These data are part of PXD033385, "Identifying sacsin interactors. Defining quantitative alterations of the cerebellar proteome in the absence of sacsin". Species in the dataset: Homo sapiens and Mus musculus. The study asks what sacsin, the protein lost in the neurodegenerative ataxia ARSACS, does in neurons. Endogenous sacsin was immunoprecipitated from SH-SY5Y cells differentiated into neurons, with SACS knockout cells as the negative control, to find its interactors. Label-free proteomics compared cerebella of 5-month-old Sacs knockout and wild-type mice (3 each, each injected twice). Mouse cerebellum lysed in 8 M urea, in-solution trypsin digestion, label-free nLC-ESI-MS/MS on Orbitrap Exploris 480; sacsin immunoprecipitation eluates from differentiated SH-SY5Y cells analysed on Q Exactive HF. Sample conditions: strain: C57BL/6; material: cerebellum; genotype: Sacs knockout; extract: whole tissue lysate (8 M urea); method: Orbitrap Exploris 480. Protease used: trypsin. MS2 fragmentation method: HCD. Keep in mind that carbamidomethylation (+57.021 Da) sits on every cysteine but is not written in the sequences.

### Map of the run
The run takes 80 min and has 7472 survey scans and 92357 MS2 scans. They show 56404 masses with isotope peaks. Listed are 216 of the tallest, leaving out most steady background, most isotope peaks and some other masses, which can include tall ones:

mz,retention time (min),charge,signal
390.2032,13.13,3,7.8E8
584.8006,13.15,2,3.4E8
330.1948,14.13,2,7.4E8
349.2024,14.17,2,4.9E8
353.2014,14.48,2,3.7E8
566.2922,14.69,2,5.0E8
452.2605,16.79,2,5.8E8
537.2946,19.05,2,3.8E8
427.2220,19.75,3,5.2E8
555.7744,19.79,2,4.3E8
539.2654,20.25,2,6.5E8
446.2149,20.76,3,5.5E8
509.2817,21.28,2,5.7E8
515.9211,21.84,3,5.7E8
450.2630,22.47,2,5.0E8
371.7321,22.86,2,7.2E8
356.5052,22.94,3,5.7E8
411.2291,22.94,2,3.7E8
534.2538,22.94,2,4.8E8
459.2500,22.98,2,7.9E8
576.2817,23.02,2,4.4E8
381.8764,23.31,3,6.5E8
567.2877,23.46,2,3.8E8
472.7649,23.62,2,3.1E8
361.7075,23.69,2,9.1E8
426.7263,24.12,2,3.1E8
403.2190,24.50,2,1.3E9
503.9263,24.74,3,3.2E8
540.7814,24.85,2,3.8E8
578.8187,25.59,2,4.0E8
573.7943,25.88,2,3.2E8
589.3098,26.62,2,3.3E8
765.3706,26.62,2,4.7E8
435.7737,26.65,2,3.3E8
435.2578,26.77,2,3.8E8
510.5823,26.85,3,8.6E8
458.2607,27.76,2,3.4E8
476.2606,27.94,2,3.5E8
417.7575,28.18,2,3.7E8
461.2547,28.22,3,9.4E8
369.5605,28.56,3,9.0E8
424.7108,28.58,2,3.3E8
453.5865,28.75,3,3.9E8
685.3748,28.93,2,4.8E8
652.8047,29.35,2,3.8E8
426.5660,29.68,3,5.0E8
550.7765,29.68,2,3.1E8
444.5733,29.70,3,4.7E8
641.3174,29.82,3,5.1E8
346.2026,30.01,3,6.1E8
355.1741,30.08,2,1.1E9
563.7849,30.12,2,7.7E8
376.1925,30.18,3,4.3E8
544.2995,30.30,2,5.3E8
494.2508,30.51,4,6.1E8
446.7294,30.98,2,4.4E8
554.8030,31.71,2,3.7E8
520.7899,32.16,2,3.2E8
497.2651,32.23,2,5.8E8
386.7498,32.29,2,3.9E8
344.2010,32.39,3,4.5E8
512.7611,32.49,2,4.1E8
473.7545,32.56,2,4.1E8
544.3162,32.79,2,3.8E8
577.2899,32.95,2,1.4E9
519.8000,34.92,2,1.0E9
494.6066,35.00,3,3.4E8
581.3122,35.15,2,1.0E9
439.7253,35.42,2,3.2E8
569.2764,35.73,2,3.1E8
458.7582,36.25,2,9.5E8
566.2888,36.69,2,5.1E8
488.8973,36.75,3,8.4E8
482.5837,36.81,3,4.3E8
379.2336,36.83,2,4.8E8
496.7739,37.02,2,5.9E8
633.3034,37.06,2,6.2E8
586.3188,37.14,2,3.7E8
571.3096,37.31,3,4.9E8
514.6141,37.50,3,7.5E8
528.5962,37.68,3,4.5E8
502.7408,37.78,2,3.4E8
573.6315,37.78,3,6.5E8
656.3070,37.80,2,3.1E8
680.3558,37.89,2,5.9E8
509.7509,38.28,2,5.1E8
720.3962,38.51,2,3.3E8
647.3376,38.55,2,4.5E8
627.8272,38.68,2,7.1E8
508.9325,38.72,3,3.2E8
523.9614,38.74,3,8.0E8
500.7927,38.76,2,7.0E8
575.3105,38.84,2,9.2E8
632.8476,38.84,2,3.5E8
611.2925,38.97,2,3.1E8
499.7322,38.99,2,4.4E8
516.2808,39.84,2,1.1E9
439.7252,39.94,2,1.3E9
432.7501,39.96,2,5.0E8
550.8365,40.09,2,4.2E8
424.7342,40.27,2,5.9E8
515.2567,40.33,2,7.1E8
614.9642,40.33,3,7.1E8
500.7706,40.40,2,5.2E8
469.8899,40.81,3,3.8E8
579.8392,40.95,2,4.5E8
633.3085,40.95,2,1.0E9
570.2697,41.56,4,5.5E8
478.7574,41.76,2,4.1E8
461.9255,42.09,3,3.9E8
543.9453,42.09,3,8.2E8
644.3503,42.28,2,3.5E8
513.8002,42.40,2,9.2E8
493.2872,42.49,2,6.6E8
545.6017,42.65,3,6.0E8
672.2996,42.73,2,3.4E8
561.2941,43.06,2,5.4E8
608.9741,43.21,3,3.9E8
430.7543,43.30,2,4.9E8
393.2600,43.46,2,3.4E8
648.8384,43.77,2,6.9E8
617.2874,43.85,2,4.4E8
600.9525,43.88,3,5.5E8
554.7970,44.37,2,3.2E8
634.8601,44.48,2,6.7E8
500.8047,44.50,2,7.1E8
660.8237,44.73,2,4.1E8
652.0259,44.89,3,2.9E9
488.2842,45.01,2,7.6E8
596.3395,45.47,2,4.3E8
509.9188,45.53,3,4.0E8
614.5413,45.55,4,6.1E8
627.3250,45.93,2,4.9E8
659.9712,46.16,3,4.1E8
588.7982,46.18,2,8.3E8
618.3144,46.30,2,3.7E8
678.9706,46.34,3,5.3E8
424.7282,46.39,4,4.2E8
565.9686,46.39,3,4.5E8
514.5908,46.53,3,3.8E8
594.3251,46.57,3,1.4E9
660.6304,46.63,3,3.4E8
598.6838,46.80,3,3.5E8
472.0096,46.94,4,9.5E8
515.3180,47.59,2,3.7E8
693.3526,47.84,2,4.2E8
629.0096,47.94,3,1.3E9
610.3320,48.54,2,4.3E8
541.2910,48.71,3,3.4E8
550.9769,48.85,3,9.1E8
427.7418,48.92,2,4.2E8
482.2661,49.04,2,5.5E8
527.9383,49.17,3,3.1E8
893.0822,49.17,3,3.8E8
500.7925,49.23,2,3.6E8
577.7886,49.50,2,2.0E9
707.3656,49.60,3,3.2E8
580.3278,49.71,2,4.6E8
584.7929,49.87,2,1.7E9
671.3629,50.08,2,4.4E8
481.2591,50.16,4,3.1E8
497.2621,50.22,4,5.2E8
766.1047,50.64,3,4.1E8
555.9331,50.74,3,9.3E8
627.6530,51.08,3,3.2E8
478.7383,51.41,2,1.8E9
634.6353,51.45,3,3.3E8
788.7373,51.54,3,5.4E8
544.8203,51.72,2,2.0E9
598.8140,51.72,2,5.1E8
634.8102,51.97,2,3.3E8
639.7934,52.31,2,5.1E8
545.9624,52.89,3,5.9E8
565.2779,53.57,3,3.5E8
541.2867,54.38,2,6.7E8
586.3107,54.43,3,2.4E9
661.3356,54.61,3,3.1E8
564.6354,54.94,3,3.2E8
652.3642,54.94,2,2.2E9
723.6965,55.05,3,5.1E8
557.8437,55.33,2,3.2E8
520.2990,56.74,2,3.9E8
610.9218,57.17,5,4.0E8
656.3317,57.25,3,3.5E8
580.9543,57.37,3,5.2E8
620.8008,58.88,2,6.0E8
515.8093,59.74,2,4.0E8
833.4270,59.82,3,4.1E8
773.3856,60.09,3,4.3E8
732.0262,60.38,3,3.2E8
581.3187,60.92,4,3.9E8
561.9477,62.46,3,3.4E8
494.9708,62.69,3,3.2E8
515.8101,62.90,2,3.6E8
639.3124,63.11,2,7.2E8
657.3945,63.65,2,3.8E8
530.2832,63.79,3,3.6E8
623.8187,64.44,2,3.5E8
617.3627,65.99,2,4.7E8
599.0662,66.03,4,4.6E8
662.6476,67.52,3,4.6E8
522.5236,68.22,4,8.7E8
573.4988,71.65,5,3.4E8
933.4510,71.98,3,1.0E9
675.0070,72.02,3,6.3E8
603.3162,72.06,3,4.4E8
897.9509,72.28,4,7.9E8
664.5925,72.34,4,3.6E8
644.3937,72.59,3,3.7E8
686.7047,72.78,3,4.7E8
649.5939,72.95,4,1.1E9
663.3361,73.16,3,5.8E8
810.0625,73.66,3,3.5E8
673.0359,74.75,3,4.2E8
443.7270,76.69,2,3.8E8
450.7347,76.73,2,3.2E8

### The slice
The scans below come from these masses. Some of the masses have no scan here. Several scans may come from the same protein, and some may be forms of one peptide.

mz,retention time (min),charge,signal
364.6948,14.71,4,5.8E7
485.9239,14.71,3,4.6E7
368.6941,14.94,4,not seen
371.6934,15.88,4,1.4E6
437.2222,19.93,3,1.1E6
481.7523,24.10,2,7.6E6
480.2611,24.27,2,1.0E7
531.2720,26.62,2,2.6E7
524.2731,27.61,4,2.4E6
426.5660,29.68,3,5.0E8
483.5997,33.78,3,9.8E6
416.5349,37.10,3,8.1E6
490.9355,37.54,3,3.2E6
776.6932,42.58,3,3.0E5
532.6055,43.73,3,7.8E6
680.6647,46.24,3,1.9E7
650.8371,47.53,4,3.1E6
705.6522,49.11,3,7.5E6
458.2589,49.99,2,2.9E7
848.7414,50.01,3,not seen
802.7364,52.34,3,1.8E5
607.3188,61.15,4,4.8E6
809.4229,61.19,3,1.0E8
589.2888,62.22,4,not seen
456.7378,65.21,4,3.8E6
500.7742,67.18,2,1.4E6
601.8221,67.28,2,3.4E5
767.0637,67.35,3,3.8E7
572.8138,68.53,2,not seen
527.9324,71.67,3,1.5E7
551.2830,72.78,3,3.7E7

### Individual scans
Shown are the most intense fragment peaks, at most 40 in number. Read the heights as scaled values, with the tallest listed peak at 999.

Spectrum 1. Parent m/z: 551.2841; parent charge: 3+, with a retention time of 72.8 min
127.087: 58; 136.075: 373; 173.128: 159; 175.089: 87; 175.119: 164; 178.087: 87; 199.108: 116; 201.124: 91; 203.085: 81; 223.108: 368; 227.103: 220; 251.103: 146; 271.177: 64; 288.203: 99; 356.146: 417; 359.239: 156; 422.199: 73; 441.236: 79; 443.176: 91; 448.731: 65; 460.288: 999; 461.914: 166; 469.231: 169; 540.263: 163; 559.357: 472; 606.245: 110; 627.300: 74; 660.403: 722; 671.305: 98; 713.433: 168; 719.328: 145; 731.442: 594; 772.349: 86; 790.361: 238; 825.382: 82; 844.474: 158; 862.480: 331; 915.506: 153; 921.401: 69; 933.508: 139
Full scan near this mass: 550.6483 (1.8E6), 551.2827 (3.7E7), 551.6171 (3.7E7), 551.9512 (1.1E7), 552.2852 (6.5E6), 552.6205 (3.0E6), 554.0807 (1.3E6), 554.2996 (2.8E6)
Likeliest peptide: YSPEEIAMATVTALR
Posterior probability: 0.99
Source protein: Fructose-bisphosphate aldolase C (Aldoc, P05063)
Fragment matches:
y1 +R 175.119
y2 +L 288.203
y3 +A 359.239
y4 +T 460.288
y5 +V 559.357
y6 +T 660.403
y7 +A 731.442
y8 +M 862.480
b2 +YS 251.103
b5 +PEE 606.245
b6 +I 719.328
b7 +A 790.361
b8 +M 921.401
y2-17 271.177
y7-18 713.433
y8-18 844.474
y9-18 915.506
b7-18 772.349
a2 223.108
int(TV-28) 173.128
int(AM-28) 175.089
int(PE-28) 199.108
int(TV) 201.124
int(AM) 203.085
int(PE) 227.103
int(PEE) 356.146
int(SPEE) 443.176
int(PEEI) 469.231
int(PEEIA) 540.263
int(PEEIAM) 671.305
imm. Y 136.075

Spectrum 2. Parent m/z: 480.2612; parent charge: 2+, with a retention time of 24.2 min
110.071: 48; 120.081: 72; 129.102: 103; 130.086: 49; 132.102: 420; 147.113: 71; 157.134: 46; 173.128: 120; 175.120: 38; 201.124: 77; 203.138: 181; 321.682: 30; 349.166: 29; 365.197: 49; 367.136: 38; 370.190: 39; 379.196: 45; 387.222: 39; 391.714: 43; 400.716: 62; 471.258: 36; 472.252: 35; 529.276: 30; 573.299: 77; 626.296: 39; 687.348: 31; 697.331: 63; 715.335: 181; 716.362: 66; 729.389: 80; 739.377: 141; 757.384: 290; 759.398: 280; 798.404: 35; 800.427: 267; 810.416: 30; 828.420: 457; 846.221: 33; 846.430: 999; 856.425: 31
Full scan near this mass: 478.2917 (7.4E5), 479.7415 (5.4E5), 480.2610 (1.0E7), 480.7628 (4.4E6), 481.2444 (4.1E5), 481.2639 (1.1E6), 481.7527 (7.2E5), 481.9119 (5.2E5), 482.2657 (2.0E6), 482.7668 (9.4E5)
Likeliest peptide: ISDRTPSAL
Posterior probability: 0.99
Source protein: Fructose-bisphosphate aldolase C (Aldoc, P05063)
Fragment matches:
y1 +L 132.102
y2 +A 203.138
y4 +PS 387.222
y7 +DRT 759.398
y8 +S 846.430
b2 +IS 201.124
b4 +DR 472.252
b5 +T 573.299
b7 +PS 757.384
b7(2+) 379.196
b8 +A 828.420
b7-18 739.377
b7-18(2+) 370.190
b8-18 810.416
a2 173.128
a7 729.389
a8 800.427
precursor-18(2+) 471.258

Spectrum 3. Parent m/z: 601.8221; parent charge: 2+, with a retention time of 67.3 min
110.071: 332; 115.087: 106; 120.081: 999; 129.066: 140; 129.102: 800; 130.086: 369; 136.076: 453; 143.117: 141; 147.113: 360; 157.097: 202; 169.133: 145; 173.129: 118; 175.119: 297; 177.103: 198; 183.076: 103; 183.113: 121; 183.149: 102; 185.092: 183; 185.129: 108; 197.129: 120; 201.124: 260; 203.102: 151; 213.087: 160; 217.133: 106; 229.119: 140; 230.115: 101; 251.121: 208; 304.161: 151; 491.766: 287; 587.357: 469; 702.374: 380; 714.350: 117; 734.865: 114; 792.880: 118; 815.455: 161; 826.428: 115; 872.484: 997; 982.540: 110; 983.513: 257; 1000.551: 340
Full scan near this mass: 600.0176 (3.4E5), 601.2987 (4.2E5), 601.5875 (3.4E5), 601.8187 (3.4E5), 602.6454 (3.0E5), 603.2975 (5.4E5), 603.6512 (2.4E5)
Likeliest peptide: TTQGLDGLLER
Posterior probability: 0.99
Source protein: Fructose-bisphosphate aldolase C (Aldoc, P05063)
Fragment matches:
y1 +R 175.119
y2 +E 304.161
y5 +GLL 587.357
y6 +D 702.374
y7 +L 815.455
y8 +G 872.484
y9 +Q 1000.551
b2 +TT 203.102
y9-18 982.540
y9-17 983.513
y9-18(2+) 491.766
b2-18 185.092

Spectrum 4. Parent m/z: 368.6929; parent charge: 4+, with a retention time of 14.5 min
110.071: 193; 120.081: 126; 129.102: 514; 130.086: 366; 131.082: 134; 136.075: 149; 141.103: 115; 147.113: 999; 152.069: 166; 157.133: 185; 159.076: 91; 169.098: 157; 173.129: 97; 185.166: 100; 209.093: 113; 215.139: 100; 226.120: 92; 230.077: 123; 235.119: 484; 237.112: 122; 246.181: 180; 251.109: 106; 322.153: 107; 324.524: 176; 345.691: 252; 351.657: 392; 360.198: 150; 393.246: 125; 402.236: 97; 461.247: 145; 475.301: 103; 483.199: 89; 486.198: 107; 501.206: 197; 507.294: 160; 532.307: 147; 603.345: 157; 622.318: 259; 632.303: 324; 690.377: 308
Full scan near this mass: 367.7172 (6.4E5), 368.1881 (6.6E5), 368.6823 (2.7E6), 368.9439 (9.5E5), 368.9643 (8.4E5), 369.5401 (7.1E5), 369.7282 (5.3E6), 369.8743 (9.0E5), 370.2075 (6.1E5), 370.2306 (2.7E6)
Likeliest peptide: none found

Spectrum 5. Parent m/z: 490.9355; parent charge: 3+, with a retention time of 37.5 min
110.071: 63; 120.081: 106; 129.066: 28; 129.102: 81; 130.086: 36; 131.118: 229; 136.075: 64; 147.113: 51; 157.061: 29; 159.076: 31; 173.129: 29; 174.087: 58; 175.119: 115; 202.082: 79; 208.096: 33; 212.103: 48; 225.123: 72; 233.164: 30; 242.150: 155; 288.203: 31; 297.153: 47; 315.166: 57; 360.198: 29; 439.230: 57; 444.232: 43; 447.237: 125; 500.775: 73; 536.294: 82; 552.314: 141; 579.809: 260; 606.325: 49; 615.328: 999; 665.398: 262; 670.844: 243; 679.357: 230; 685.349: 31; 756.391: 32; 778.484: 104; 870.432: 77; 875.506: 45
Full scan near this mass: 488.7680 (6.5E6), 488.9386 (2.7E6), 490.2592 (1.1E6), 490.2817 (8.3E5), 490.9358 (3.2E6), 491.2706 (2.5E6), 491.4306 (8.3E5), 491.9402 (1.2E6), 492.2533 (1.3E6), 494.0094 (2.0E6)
Likeliest peptide: LQASALNAWRGQR
Posterior probability: 0.99
Source protein: Fructose-bisphosphate aldolase C (Aldoc, P05063)
Fragment matches:
y1 +R 175.119
y3 +GQ 360.198
y7(2+) 444.232
y8(2+) +L 500.775
y9(2+) +A 536.294
y10(2+) +S 579.809
y11(2+) +A 615.328
y12(2+) +Q 679.357
b2 +LQ 242.150
y5-17 685.349
y6-17 756.391
y7-17 870.432
y11-18(2+) 606.325
y12-17(2+) 670.844
b2-17 225.123
int(AS) 159.076

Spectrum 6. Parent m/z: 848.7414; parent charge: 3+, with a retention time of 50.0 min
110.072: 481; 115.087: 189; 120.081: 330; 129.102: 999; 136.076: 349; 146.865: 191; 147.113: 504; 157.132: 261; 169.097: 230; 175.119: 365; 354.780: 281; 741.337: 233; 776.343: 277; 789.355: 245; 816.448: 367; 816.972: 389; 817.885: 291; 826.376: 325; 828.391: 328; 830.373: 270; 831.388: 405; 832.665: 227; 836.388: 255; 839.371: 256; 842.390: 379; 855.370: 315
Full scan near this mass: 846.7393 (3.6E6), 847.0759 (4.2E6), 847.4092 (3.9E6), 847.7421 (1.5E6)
Likeliest peptide: unknown

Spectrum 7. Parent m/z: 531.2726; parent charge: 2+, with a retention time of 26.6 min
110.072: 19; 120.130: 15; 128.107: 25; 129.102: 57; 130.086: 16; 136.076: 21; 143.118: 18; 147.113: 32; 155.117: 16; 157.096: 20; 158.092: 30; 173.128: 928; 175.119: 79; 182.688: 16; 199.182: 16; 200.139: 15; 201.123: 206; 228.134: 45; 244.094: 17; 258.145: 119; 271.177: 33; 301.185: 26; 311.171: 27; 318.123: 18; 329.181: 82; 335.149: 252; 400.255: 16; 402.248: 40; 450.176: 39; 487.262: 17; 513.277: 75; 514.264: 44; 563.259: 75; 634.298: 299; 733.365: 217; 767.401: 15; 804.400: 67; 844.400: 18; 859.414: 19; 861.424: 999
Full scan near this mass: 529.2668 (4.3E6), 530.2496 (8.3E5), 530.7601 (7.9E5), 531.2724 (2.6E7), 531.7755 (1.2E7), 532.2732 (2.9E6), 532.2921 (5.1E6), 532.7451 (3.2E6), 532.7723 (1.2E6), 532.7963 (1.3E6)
Likeliest peptide: TVGAVALDCR
Posterior probability: 0.99
Source protein: Isoaspartyl peptidase/L-asparaginase (Asrgl1, Q8C0M9)
Fragment matches:
y1 +R 175.119
y2 +C 335.149
y3 +D 450.176
y4 +L 563.259
y5 +A 634.298
y6 +V 733.365
y7 +A 804.400
y8 +G 861.424
b2 +TV 201.123
b3 +G 258.145
b4 +A 329.181
y1-17 158.092
y2-17 318.123
y8-17 844.400
b4-18 311.171
a2 173.128
a4 301.185
int(VG-28) 129.102
int(VG) 157.096
int(VGA) 228.134

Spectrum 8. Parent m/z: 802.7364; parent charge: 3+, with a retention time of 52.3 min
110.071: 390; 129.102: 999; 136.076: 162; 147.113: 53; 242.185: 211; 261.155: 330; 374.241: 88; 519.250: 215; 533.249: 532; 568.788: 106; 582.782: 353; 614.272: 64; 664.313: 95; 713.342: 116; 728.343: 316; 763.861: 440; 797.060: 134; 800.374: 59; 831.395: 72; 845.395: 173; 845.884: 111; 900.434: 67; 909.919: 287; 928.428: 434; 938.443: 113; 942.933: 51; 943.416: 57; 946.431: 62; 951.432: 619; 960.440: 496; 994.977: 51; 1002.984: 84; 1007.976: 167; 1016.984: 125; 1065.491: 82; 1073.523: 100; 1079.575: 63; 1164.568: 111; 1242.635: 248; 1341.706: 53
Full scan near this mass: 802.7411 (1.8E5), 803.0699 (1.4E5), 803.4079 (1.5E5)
Likeliest peptide: CRAPEVSQHVYQAYETILKN
Posterior probability: 0.99
Source protein: AP-1 complex subunit beta-1 (Ap1b1, O35643)
Fragment matches:
y2 +KN 261.155
y3 +L 374.241
y9 1079.575
y10 +Y 1242.635
y11 +V 1341.706
b5 614.272
b6 +V 713.342
b7 +S 800.374
b8 +Q 928.428
b9 +H 1065.491
b9(2+) 533.249
b10 +V 1164.568
b10(2+) 582.782
b11(2+) +Y 664.313
b12(2+) +Q 728.343
b13(2+) +A 763.861
b14(2+) +Y 845.395
b15(2+) +E 909.919
b16(2+) +T 960.440
b17(2+) +I 1016.984
b18(2+) +L 1073.523
b16-18(2+) 951.432
b17-18(2+) 1007.976
a8 900.434
precursor-17(3+) 797.060
int(LK) 242.185
imm. H 110.071
imm. Y 136.076

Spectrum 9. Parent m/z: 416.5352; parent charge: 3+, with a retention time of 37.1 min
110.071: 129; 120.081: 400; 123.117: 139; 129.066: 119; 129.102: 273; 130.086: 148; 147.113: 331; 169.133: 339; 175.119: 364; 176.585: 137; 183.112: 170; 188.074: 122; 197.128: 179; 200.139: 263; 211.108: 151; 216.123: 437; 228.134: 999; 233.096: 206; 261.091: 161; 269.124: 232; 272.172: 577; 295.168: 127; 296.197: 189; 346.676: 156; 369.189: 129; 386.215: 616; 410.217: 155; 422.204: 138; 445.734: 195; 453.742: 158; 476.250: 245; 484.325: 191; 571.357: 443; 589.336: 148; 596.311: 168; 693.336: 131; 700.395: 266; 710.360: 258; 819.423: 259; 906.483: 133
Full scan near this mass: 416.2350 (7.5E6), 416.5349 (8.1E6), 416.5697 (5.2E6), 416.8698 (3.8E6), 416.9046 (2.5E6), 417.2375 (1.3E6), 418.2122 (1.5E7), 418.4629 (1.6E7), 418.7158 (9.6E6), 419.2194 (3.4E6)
Likeliest peptide: DNAGAAT(-18.01)EEFIK
Posterior probability: 0.20
Not ruled out: DNAGAATE(-18.01)EFIK, 0.05; DNAGAATEE(-18.01)FIK, 0.05; something else, 0.70
Source protein: Fructose-bisphosphate aldolase C (Aldoc, P05063), if the peptide is right
Fragment matches for the leading candidate:
y1 +K 147.113
y7 819.423
y7(2+) 410.217
y8(2+) +A 445.734
y1-18 129.102
y1-17 130.086
imm. F 120.081

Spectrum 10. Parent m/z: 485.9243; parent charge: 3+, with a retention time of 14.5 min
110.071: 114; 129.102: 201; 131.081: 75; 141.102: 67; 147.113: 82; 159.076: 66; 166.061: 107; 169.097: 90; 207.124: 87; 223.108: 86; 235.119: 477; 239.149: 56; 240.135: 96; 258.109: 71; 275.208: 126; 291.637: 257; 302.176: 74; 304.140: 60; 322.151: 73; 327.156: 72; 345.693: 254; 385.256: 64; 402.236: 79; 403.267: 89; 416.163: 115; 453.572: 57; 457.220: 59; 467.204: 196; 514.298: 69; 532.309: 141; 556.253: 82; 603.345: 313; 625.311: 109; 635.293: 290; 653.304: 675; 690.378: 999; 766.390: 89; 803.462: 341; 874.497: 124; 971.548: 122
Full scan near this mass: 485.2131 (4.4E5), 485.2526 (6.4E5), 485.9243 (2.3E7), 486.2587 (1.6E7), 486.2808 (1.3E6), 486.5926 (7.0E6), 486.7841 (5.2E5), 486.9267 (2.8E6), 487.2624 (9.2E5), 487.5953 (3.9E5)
Likeliest peptide: PHSYPALSAEQKK
Posterior probability: 0.99
Source protein: Fructose-bisphosphate aldolase C (Aldoc, P05063)
Fragment matches:
y1 +K 147.113
y2 +K 275.208
y3 +Q 403.267
y4 +E 532.309
y5 +A 603.345
y5(2+) 302.176
y6 +S 690.378
y6(2+) 345.693
y7 +L 803.462
y7(2+) 402.236
y8 +A 874.497
y9 +P 971.548
y12(3+) +HSY 453.572
b2 +PH 235.119
b3 +S 322.151
b5(2+) +YP 291.637
b6 +A 653.304
b6(2+) 327.156
b7 +L 766.390
y1-18 129.102
y3-18 385.256
y4-18 514.298
b3-18 304.140
b4-18 467.204
b6-18 635.293
a2 207.124
a6 625.311
int(SA-28) 131.081
int(PA-28) 141.102
int(SA) 159.076
int(PA) 169.097
int(EQ) 258.109
imm. H 110.071

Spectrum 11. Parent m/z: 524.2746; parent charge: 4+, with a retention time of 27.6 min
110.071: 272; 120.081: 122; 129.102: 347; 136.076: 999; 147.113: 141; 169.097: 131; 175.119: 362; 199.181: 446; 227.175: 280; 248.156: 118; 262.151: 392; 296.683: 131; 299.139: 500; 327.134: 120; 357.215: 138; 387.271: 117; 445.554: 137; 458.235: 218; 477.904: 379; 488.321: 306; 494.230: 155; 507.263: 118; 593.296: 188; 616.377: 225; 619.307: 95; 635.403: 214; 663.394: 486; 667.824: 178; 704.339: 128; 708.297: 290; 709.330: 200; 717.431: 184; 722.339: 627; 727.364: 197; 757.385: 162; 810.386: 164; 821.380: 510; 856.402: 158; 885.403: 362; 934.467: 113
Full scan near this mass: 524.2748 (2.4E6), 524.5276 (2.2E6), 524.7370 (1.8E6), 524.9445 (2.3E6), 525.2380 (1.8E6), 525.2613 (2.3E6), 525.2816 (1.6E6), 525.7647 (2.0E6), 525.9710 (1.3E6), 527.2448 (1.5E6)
Likeliest peptide: GLRAPPAPPAAGEVTGGHPGER
Posterior probability: 0.90
Source protein: Inner nuclear membrane protein Man1 (Lemd3, Q9WU40)
Fragment matches:
y1 +R 175.119
y4 +PGE 458.235
y8 810.386
y14(2+) 667.824
y14(3+) 445.554
y15(3+) +P 477.904
b5(2+) 248.156
b6(2+) +P 296.683
b7 +A 663.394
a7 635.403
imm. H 110.071

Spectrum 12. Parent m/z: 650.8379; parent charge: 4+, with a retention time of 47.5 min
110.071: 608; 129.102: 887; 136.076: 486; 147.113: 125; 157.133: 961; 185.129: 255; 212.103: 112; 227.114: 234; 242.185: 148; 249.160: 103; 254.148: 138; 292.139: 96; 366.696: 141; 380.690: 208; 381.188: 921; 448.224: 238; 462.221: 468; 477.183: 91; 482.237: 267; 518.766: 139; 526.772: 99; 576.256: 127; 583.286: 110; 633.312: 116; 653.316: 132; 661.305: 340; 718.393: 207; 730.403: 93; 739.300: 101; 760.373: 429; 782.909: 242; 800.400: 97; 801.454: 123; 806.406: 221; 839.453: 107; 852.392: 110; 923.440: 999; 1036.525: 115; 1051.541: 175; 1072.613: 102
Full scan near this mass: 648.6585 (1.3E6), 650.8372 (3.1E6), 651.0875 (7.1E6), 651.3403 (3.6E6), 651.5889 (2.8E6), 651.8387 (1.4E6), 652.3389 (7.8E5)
Likeliest peptide: ALSDHHVYLEGTLLKPNMVTPGHA
Posterior probability: 0.90
Source protein: Fructose-bisphosphate aldolase C (Aldoc, P05063) (or a close relative)
Fragment matches:
y2 +HA 227.114
y4 +PG 381.188
y5 +T 482.237
y10 1051.541
y14(2+) 718.393
y15(2+) +E 782.909
b2 +AL 185.129
b6 661.305
b7 +V 760.373
b7(2+) 380.690
b8 +Y 923.440
b8(2+) 462.221
b9 +L 1036.525
b9(2+) 518.766
b10(2+) +E 583.286
b15(2+) 839.453
b3-18 254.148
b12-18(2+) 653.316
a2 157.133
a6 633.312
int(PN) 212.103
int(LK) 242.185
int(PGH) 292.139
int(SDHH) 477.183
imm. H 110.071
imm. Y 136.076

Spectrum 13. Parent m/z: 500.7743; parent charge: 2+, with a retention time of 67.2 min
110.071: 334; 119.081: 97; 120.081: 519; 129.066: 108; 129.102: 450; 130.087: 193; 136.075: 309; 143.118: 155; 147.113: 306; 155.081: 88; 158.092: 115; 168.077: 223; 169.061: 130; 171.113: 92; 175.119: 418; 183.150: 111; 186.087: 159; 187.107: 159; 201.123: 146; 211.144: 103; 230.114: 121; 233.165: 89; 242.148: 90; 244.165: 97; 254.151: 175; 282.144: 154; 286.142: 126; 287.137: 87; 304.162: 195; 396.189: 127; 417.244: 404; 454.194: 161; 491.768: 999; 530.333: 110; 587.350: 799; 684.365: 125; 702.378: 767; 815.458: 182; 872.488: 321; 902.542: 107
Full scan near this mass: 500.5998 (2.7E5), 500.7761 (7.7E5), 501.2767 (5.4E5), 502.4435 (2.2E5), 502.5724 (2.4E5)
Against scan 3, the neutral mass is about 202.10 Da lighter. Recurring here: that scan's y1, y2, y5, y6, y7 and y8.
Likeliest peptide: QGLDGLLER
Posterior probability: 0.99
Source protein: Fructose-bisphosphate aldolase C (Aldoc, P05063)
Fragment matches:
y1 +R 175.119
y2 +E 304.162
y3 +L 417.244
y4 +L 530.333
y5 +G 587.350
y6 +D 702.378
y7 +L 815.458
y8 +G 872.488
b2 +QG 186.087
y2-17 287.137
y6-18 684.365
b2-18 168.077
b2-17 169.061
b3-17 282.144
b4-18 396.189
b5-17 454.194
a2 158.092
precursor-18(2+) 491.768
int(GL-28) 143.118
int(GL) 171.113
int(GLD) 286.142

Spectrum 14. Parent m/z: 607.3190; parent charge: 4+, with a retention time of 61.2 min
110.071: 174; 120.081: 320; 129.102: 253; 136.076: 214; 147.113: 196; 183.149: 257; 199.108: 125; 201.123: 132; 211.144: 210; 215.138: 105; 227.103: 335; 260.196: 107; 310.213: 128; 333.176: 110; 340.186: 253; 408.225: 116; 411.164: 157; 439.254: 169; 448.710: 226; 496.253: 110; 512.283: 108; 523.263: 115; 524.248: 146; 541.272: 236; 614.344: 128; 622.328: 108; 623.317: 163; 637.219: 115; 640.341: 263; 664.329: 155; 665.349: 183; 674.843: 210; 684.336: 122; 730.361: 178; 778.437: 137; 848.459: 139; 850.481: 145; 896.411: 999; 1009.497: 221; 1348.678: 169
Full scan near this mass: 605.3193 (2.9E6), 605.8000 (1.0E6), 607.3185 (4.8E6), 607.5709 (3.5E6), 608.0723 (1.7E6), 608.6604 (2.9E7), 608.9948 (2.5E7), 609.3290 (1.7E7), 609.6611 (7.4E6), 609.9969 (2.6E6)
Likeliest peptide: QQNGIVPIVEPEILPDGDHDLK
Posterior probability: 0.90
Source protein: Fructose-bisphosphate aldolase C (Aldoc, P05063) (or a close relative)
Fragment matches:
y1 +K 147.113
y2 +L 260.196
y4 +HD 512.283
y6 +GD 684.336
y8 +PD 896.411
y8(2+) 448.710
y9 +L 1009.497
y12 +PEI 1348.678
y12(2+) 674.843
b5 541.272
b6 +V 640.341
b8 +PI 850.481
y1-18 129.102
y9-18(2+) 496.253
y13-18(2+) 730.361
b4-17 411.164
b5-18 523.263
b5-17 524.248
b6-18 622.328
b6-17 623.317
int(PI-28) 183.149
int(EP-28) 199.108
int(PI) 211.144
int(EP) 227.103
int(IVP) 310.213
int(PEI) 340.186
int(PIVE) 439.254
int(PDGDHD) 637.219
int(PIVEPE) 665.349
imm. H 110.071

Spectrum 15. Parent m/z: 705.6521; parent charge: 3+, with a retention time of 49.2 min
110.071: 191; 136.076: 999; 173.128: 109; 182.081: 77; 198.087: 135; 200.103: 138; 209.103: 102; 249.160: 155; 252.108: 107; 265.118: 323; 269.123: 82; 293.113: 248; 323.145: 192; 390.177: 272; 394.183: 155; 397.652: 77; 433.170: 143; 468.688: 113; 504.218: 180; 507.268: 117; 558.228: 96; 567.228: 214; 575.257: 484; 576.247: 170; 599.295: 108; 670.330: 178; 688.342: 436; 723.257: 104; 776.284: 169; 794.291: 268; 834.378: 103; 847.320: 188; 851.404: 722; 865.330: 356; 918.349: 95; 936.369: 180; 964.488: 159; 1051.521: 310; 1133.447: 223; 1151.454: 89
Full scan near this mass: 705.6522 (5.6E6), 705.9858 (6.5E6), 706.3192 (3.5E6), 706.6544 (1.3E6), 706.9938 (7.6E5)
Likeliest peptide: YEGSGDGGAAAQSLYIANHAY
Posterior probability: 0.99
Source protein: Fructose-bisphosphate aldolase C (Aldoc, P05063)
Fragment matches:
y1 +Y 182.081
y3 +HA 390.177
y4 +N 504.218
y5 +A 575.257
y6 +I 688.342
y7 +Y 851.404
y8 +L 964.488
y9 +S 1051.521
b2 +YE 293.113
b8 723.257
b9 +A 794.291
b10 +A 865.330
b11 +A 936.369
b13 +QS 1151.454
y5-17 558.228
y7-17 834.378
b9-18 776.284
b10-18 847.320
b13-18 1133.447
a2 265.118
int(AQ) 200.103
int(HA) 209.103
int(NH) 252.108
int(ANH) 323.145
int(ANHA) 394.183
imm. H 110.071
imm. Y 136.076

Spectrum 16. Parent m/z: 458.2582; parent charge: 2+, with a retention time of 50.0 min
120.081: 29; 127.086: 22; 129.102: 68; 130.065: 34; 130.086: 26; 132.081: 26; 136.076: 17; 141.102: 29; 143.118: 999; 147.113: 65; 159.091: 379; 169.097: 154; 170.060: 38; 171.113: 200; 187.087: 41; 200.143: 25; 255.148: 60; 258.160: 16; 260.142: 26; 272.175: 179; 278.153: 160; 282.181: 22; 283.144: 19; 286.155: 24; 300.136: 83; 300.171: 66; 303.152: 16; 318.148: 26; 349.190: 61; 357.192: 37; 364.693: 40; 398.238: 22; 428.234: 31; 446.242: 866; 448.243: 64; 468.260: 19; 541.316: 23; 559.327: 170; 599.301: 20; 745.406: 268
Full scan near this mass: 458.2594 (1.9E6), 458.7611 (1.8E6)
Likeliest peptide: AVWLPAMK
Posterior probability: 0.99
Source protein: AP-1 complex subunit beta-1 (Ap1b1, O35643)
Fragment matches:
y1 +K 147.113
y2 +M 278.153
y3 +A 349.190
y4 +P 446.242
y5 +L 559.327
y6 +W 745.406
b2 +AV 171.113
b3 +W 357.192
y1-18 129.102
y1-17 130.086
y2-18 260.142
y4-18 428.234
y6-17(2+) 364.693
a2 143.118
int(PA-28) 141.102
int(PA) 169.097
int(VW-28) 258.160
int(WL-28) 272.175
int(LPA) 282.181
int(VW) 286.155
int(PAM) 300.136
int(WL) 300.171
int(WLPA) 468.260
imm. W 159.091

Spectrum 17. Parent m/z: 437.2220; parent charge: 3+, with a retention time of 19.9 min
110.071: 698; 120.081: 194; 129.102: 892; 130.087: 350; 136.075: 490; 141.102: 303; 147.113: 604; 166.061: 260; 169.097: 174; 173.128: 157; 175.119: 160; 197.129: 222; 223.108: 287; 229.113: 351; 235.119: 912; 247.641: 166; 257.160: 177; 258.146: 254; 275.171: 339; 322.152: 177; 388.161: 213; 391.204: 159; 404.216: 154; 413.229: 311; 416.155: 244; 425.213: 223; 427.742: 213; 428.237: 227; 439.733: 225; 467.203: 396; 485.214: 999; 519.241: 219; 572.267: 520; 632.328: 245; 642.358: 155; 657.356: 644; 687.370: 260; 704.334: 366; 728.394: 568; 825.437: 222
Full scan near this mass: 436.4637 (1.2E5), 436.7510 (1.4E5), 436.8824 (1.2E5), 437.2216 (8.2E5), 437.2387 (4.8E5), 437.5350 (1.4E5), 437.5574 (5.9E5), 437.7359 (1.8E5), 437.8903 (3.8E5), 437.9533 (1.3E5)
Against scan 10, this peptide measures about 146.11 Da lighter. Recurring here: that scan's b2, b3 and y1. Shifted by that mass: scan 10's y7 to 657.356 (y6 here), y8 to 728.394 (y7 here), y9 to 825.437 (y8 here).
Likeliest peptide: PHSYPALS(-18.01)AEQK
Posterior probability: 0.80
Not ruled out: PHSYPALSAE(-18.01)QK, 0.05; something else, 0.15
Source protein: Fructose-bisphosphate aldolase C (Aldoc, P05063)
Fragment matches for the leading candidate:
y1 +K 147.113
y2 +Q 275.171
y3 +E 404.216
y6 +LS(-18.01)A 657.356
y7 +A 728.394
y8 +P 825.437
y8(2+) 413.229
b2 +PH 235.119
b3 +S 322.152
b4 +Y 485.214
y1-18 129.102
y1-17 130.087
y2-18 257.160
y2-17 258.146
b4-18 467.203
int(PA-28) 141.102
int(PA) 169.097
int(HSY) 388.161
imm. H 110.071
imm. Y 136.075

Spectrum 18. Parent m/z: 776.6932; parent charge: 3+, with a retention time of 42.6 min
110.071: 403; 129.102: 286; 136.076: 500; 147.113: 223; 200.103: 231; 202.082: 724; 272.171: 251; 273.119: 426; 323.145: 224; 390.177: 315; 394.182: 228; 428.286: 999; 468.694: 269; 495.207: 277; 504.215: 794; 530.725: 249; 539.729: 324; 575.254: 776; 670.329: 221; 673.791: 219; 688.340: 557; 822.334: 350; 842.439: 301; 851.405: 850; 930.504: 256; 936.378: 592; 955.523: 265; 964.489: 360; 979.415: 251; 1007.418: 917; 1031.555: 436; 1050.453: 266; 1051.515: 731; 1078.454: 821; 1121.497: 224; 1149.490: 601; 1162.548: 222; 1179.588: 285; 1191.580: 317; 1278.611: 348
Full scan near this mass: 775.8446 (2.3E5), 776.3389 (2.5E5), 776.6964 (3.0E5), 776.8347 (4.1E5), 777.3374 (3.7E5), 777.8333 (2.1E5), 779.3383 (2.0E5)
Compared with scan 15, this peptide measures about 213.12 Da heavier. Recurring here: that scan's y3, y4, y5, y6, y7, y8 and y9. Moved by the same mass: that scan's b8 to 936.378 (b10 here), b9 to 1007.418 (b11 here), b10 to 1078.454 (b12 here), b11 to 1149.490 (b13 here).
Likeliest peptide: GRYEGSGDGGAAAQSLYIANHAY
Posterior probability: 0.99
Source protein: Fructose-bisphosphate aldolase C (Aldoc, P05063)
Fragment matches:
y3 +HAY 390.177
y4 +N 504.215
y5 +A 575.254
y6 +I 688.340
y7 +Y 851.405
y8 +L 964.489
y9 +S 1051.515
y10 +Q 1179.588
b8 822.334
b10 +GG 936.378
b10(2+) 468.694
b11 +A 1007.418
b12 +A 1078.454
b12(2+) 539.729
b13 +A 1149.490
y10-17 1162.548
b11-18(2+) 495.207
b12-18(2+) 530.725
b15-18(2+) 673.791
a11 979.415
a12 1050.453
a13 1121.497
int(AQ) 200.103
int(GSG) 202.082
int(ANH) 323.145
int(ANHA) 394.182
imm. H 110.071
imm. Y 136.076

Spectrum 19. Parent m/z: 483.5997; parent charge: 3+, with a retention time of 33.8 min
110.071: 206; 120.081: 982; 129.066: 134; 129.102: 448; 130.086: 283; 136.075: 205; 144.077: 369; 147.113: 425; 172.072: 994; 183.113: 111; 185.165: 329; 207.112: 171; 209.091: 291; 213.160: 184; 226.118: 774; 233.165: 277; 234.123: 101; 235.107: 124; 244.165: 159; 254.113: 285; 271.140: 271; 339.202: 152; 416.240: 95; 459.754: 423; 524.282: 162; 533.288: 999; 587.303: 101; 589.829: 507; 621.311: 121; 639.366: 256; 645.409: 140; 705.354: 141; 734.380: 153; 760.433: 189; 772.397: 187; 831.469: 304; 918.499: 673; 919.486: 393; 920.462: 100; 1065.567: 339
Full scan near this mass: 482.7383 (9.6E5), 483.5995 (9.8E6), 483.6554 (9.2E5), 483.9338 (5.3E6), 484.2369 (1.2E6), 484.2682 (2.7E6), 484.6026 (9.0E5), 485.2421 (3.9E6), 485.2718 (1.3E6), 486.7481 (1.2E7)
Likeliest peptide: (+43.01)-QVLFSADDRVKK
Posterior probability: 0.85
Not ruled out: something else, 0.15
Source protein: Fructose-bisphosphate aldolase C (Aldoc, P05063)
Fragment matches:
y1 +K 147.113
y5 645.409
y6 +D 760.433
y7 +A 831.469
y7(2+) 416.240
y8 +S 918.499
y8(2+) 459.754
y9 +F 1065.567
y9(2+) 533.288
y10(2+) +L 589.829
y11(2+) +V 639.366
b1 +(+43.01)-Q 172.072
b2 +V 271.140
y1-18 129.102
y1-17 130.086
y9-18(2+) 524.282
b2-17 254.113
a1 144.077
int(VL-28) 185.165
int(FS-28) 207.112
int(VL) 213.160
int(FS) 235.107
imm. F 120.081

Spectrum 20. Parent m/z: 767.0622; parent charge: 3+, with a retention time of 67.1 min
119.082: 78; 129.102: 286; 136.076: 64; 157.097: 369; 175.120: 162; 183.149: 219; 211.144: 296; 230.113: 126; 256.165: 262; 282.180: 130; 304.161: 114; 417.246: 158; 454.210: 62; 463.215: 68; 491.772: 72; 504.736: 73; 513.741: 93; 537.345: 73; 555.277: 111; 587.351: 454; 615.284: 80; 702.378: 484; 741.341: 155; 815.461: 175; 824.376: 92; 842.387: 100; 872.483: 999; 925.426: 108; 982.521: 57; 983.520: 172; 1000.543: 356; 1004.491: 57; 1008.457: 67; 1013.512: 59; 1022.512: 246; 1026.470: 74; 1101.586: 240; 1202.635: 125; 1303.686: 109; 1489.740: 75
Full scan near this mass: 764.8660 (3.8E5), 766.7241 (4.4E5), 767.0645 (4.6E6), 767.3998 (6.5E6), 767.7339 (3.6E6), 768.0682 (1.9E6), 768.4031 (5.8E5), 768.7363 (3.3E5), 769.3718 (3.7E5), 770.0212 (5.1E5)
Compared with scan 3, the neutral mass is about 1096.54 Da heavier. Recurring here: scan 3's y1, y2, y5, y6, y7, y8 and y9.
Likeliest peptide: GVVPLAGTDGETTTQGLDGLLER
Posterior probability: 0.99
Source protein: Fructose-bisphosphate aldolase C (Aldoc, P05063)
Fragment matches:
y1 +R 175.120
y2 +E 304.161
y3 +L 417.246
y5 +GL 587.351
y6 +D 702.378
y7 +L 815.461
y8 +G 872.483
y9 +Q 1000.543
y10 +T 1101.586
y11 +T 1202.635
y12 +T 1303.686
y14 +GE 1489.740
y20(2+) 1022.512
b2 +GV 157.097
b3 +V 256.165
b6 +PLA 537.345
y9-17 983.520
y9-18(2+) 491.772
y20-18(2+) 1013.512
a2 129.102
int(PL-28) 183.149
int(PL) 211.144
int(TQ) 230.113
int(PLA) 282.180
int(PLAGTD) 555.277

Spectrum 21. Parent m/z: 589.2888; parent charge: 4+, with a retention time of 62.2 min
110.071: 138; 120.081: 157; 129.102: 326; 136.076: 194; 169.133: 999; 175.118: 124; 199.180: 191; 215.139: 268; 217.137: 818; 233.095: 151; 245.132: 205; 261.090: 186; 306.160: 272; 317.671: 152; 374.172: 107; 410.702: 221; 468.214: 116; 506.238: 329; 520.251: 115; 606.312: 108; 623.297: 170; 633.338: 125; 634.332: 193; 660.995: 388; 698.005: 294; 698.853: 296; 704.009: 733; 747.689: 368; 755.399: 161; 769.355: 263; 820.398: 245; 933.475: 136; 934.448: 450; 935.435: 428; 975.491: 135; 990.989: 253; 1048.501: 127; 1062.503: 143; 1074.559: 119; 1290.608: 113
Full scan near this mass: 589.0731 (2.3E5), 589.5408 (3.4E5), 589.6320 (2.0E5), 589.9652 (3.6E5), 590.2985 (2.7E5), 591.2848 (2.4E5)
Likeliest peptide: LMELYERLEELDADKAEMR
Posterior probability: 0.99
Source protein: ATP-binding cassette sub-family F member 2 (Abcf2, Q99LE6)
Fragment matches:
y1 +R 175.118
y2 +M 306.160
y4 +AE 506.238
y5 +K 634.332
y5(2+) 317.671
y7 +AD 820.398
y7(2+) 410.702
y8 +D 935.435
y8(2+) 468.214
y9 +L 1048.501
y15(2+) 934.448
y15(3+) 623.297
y16(2+) +L 990.989
y16(3+) 660.995
y17(3+) +E 704.009
y18(3+) +M 747.689
b2 +LM 245.132
b3 +E 374.172
a2 217.137
int(ME-28) 233.095
int(ME) 261.090
imm. Y 136.076

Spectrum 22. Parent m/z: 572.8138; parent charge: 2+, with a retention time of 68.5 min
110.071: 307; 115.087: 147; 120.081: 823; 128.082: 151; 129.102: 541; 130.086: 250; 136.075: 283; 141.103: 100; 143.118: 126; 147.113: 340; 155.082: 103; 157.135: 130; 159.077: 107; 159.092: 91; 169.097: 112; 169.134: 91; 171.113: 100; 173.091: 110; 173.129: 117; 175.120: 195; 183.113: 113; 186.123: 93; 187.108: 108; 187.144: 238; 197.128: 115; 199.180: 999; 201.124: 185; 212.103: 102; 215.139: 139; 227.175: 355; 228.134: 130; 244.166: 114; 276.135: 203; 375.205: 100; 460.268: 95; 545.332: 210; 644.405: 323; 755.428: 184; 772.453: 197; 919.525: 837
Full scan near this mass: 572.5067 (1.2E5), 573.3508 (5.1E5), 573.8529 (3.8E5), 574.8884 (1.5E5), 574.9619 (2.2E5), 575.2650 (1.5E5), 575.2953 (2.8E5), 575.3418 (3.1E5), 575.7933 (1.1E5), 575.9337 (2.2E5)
Likeliest peptide: no confident match

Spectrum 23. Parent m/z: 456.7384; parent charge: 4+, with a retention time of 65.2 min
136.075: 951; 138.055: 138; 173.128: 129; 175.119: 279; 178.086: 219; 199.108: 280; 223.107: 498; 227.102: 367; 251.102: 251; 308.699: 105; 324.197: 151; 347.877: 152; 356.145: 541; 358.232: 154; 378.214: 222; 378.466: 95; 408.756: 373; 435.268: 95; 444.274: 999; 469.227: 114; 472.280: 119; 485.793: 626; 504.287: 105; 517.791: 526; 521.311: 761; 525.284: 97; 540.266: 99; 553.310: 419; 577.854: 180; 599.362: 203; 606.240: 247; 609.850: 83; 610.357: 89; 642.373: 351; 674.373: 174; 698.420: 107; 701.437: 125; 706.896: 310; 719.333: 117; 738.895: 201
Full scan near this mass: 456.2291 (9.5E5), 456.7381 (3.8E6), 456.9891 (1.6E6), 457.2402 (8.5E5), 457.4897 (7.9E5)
Against scan 1, the neutral mass is about 172.09 Da heavier. Recurring here: that scan's b2, b5 and y1.
Likeliest peptide: YSPEEIAM(+15.99)ATVTALRR
Posterior probability: 0.99
Source protein: Fructose-bisphosphate aldolase C (Aldoc, P05063)
Fragment matches:
y1 +R 175.119
y5(2+) 308.699
y6(2+) +V 358.232
y7(2+) +T 408.756
y8(2+) +A 444.274
y9(2+) +M(+15.99) 517.791
y10(2+) +A 553.310
y11(2+) +I 609.850
y12(2+) +E 674.373
y13(2+) +E 738.895
y14(3+) +P 525.284
b2 +YS 251.102
b5 +PEE 606.240
y5-17 599.362
y8-18(2+) 435.268
y9-64(2+) 485.793
y10-64(2+) 521.311
y11-64(2+) 577.854
y12-64(2+) 642.373
y13-64(2+) 706.896
a2 223.107
int(PE-28) 199.108
int(PE) 227.102
int(PEE) 356.145
int(PEEI) 469.227
int(PEEIA) 540.266
imm. Y 136.075
y11(2+) 13C 610.357

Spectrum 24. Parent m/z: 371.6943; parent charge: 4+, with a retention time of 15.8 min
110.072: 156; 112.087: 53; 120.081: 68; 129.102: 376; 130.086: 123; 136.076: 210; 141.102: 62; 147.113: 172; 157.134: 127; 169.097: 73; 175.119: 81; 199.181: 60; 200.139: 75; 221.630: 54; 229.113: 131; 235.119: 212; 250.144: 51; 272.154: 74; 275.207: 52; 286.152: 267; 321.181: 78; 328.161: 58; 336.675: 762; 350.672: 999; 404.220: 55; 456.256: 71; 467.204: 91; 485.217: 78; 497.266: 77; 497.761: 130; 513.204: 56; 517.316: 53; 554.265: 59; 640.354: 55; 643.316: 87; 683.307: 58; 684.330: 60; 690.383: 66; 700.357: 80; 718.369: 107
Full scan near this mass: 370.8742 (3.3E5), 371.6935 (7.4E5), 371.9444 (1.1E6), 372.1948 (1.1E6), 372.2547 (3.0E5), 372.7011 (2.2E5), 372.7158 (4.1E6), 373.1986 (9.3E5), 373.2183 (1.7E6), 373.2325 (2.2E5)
Likeliest peptide: PHSYPALS(+27.99)AEQKK
Posterior probability: 0.35
Not ruled out: something else, 0.65
Source protein: Fructose-bisphosphate aldolase C (Aldoc, P05063), if the peptide is right
Fragment matches:
y1 +K 147.113
y2 +K 275.207
y6 718.369
b2 +PH 235.119
b4 +SY 485.217
y1-18 129.102
y1-17 130.086
y6-18 700.357
b4-18 467.204
imm. H 110.072
imm. Y 136.076

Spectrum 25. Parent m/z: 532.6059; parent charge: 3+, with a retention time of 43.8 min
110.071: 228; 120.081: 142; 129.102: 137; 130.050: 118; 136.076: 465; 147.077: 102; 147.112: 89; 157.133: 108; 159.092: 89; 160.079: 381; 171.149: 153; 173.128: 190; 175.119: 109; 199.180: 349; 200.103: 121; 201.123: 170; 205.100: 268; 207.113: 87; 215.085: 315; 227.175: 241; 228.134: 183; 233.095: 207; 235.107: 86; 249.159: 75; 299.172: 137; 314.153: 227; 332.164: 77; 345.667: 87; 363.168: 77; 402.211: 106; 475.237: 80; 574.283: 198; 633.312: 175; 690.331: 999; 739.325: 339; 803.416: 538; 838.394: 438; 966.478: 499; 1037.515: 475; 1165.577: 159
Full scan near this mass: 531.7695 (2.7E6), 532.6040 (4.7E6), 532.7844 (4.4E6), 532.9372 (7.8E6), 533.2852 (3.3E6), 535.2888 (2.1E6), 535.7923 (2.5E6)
Likeliest peptide: MTVVQAYIGGTHYR
Posterior probability: 0.99
Source protein: Plasma membrane calcium-transporting ATPase 4 (Atp2b4, Q6Q477)
Fragment matches:
y1 +R 175.119
y3 +HY 475.237
y5 +GT 633.312
y6 +G 690.331
y6(2+) 345.667
y7 +I 803.416
y7(2+) 402.211
y8 +Y 966.478
y9 +A 1037.515
y10 +Q 1165.577
b2 +MT 233.095
b3 +V 332.164
y10-18(2+) 574.283
b2-18 215.085
b3-18 314.153
a2 205.100
int(TV-28) 173.128
int(QA) 200.103
int(TV) 201.123
int(AY-28) 207.113
int(VQ) 228.134
int(AY) 235.107
int(VQA) 299.172
int(QAY) 363.168
imm. H 110.071
imm. Y 136.076

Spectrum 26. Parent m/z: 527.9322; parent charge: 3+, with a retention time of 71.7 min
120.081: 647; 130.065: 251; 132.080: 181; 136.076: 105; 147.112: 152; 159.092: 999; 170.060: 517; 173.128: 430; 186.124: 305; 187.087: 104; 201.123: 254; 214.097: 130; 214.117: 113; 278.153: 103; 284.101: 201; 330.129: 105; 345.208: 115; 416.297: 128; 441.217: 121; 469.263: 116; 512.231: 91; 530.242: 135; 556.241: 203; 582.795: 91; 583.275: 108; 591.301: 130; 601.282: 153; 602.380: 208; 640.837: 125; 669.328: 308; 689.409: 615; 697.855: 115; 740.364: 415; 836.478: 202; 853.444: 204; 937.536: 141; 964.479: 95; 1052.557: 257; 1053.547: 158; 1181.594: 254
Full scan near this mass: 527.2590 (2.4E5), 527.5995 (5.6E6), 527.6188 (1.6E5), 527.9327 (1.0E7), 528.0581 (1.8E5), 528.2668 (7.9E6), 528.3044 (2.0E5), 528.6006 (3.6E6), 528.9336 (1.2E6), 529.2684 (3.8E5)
Likeliest peptide: TVEEAAQLALDYMK
Posterior probability: 0.99
Source protein: Isoaspartyl peptidase/L-asparaginase (Asrgl1, Q8C0M9)
Fragment matches:
y1 +K 147.112
y2 +M 278.153
y3 +Y 441.217
y4 +D 556.241
y5 +L 669.328
y6 +A 740.364
y7 +L 853.444
y9 +AQ 1052.557
b2 +TV 201.123
b5 +EEA 530.242
b6 +A 601.282
y8-17 964.479
b5-18 512.231
b6-18 583.275
a2 173.128
int(EEA) 330.129
imm. Y 136.076

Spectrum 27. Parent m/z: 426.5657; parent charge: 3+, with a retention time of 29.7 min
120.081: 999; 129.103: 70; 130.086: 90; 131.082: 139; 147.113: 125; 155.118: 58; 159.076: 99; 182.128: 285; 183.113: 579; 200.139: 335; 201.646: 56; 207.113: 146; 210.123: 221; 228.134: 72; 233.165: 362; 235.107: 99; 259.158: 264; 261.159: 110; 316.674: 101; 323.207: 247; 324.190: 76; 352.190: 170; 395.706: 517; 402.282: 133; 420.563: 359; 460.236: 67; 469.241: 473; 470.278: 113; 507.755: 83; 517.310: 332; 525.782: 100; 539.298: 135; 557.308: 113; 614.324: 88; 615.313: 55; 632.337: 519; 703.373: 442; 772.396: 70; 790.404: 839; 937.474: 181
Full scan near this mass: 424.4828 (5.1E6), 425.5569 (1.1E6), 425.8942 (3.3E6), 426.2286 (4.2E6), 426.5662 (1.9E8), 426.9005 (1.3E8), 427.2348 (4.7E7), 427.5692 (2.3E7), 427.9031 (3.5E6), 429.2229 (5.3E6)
Likeliest peptide: QVLFSADDRVK
Posterior probability: 0.99
Source protein: Fructose-bisphosphate aldolase C (Aldoc, P05063)
Fragment matches:
y1 +K 147.113
y3 +RV 402.282
y3(2+) 201.646
y4 +D 517.310
y4(2+) 259.158
y5 +D 632.337
y5(2+) 316.674
y6 +A 703.373
y6(2+) 352.190
y7 +S 790.404
y7(2+) 395.706
y8 +F 937.474
y8(2+) 469.241
y9(2+) +L 525.782
b2 +QV 228.134
y1-18 129.103
y1-17 130.086
y5-18 614.324
y5-17 615.313
y7-18 772.396
y8-18(2+) 460.236
b2-18 210.123
b3-18 323.207
b3-17 324.190
b4-18 470.278
b5-18 557.308
b9-18(2+) 507.755
a2 200.139
precursor-18(3+) 420.563
int(SA-28) 131.082
int(SA) 159.076
int(FS-28) 207.113
int(LF-28) 233.165
int(FS) 235.107
int(LF) 261.159
imm. F 120.081

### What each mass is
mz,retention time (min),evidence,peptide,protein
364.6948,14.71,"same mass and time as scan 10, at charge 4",PHSYPALSAEQKK,Aldoc
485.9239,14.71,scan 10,PHSYPALSAEQKK,Aldoc
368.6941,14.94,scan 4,not assigned,-
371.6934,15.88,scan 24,PHSYPALS(+27.99)AEQKK (only a guess),"Aldoc, if the peptide is right"
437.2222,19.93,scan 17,PHSYPALS(-18.01)AEQK (site uncertain),Aldoc
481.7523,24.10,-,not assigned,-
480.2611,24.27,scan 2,ISDRTPSAL,Aldoc
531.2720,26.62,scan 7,TVGAVALDCR,Asrgl1
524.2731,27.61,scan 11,GLRAPPAPPAAGEVTGGHPGER,Lemd3
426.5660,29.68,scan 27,QVLFSADDRVK,Aldoc
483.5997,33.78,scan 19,(+43.01)-QVLFSADDRVKK,Aldoc
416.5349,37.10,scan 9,DNAGAAT(-18.01)EEFIK (only a guess),"Aldoc, if the peptide is right"
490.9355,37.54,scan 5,LQASALNAWRGQR,Aldoc
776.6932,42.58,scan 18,GRYEGSGDGGAAAQSLYIANHAY,Aldoc
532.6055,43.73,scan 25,MTVVQAYIGGTHYR,Atp2b4
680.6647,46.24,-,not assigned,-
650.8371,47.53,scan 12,ALSDHHVYLEGTLLKPNMVTPGHA,Aldoc (or a close relative)
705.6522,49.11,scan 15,YEGSGDGGAAAQSLYIANHAY,Aldoc
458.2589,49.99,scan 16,AVWLPAMK,Ap1b1
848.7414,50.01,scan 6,not assigned,-
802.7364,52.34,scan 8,CRAPEVSQHVYQAYETILKN,Ap1b1
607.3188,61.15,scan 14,QQNGIVPIVEPEILPDGDHDLK,Aldoc (or a close relative)
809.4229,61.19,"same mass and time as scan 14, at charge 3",QQNGIVPIVEPEILPDGDHDLK,Aldoc (or a close relative)
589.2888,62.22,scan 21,LMELYERLEELDADKAEMR,Abcf2
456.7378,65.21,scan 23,YSPEEIAM(+15.99)ATVTALRR,Aldoc
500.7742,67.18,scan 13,QGLDGLLER,Aldoc
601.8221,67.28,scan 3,TTQGLDGLLER,Aldoc
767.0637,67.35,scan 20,GVVPLAGTDGETTTQGLDGLLER,Aldoc
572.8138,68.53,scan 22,not assigned,-
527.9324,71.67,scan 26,TVEEAAQLALDYMK,Asrgl1
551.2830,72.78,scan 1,YSPEEIAMATVTALR,Aldoc

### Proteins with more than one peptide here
- Scans 1, 2, 3, 5, 10, 12, 13, 14, 15, 17, 18, 19, 20, 23 and 27: 15 peptides of Fructose-bisphosphate aldolase C (Aldoc, P05063). These scans cover residues 2-14, 61-72, 112-134, 154-162, 179-200, 216-239, 244-259, 306-318 and 341-363 of its 363 residues. 2 of the peptides could also come from a close relative. Scans 9 and 24 may belong here too.
- Scans 7 and 26: 2 peptides of Isoaspartyl peptidase/L-asparaginase (Asrgl1, Q8C0M9). These scans cover residues 185-194 and 260-273 of its 326 residues.
- Scans 8 and 16: 2 peptides of AP-1 complex subunit beta-1 (Ap1b1, O35643). These scans cover residues 718-725 and 924-943 of its 943 residues.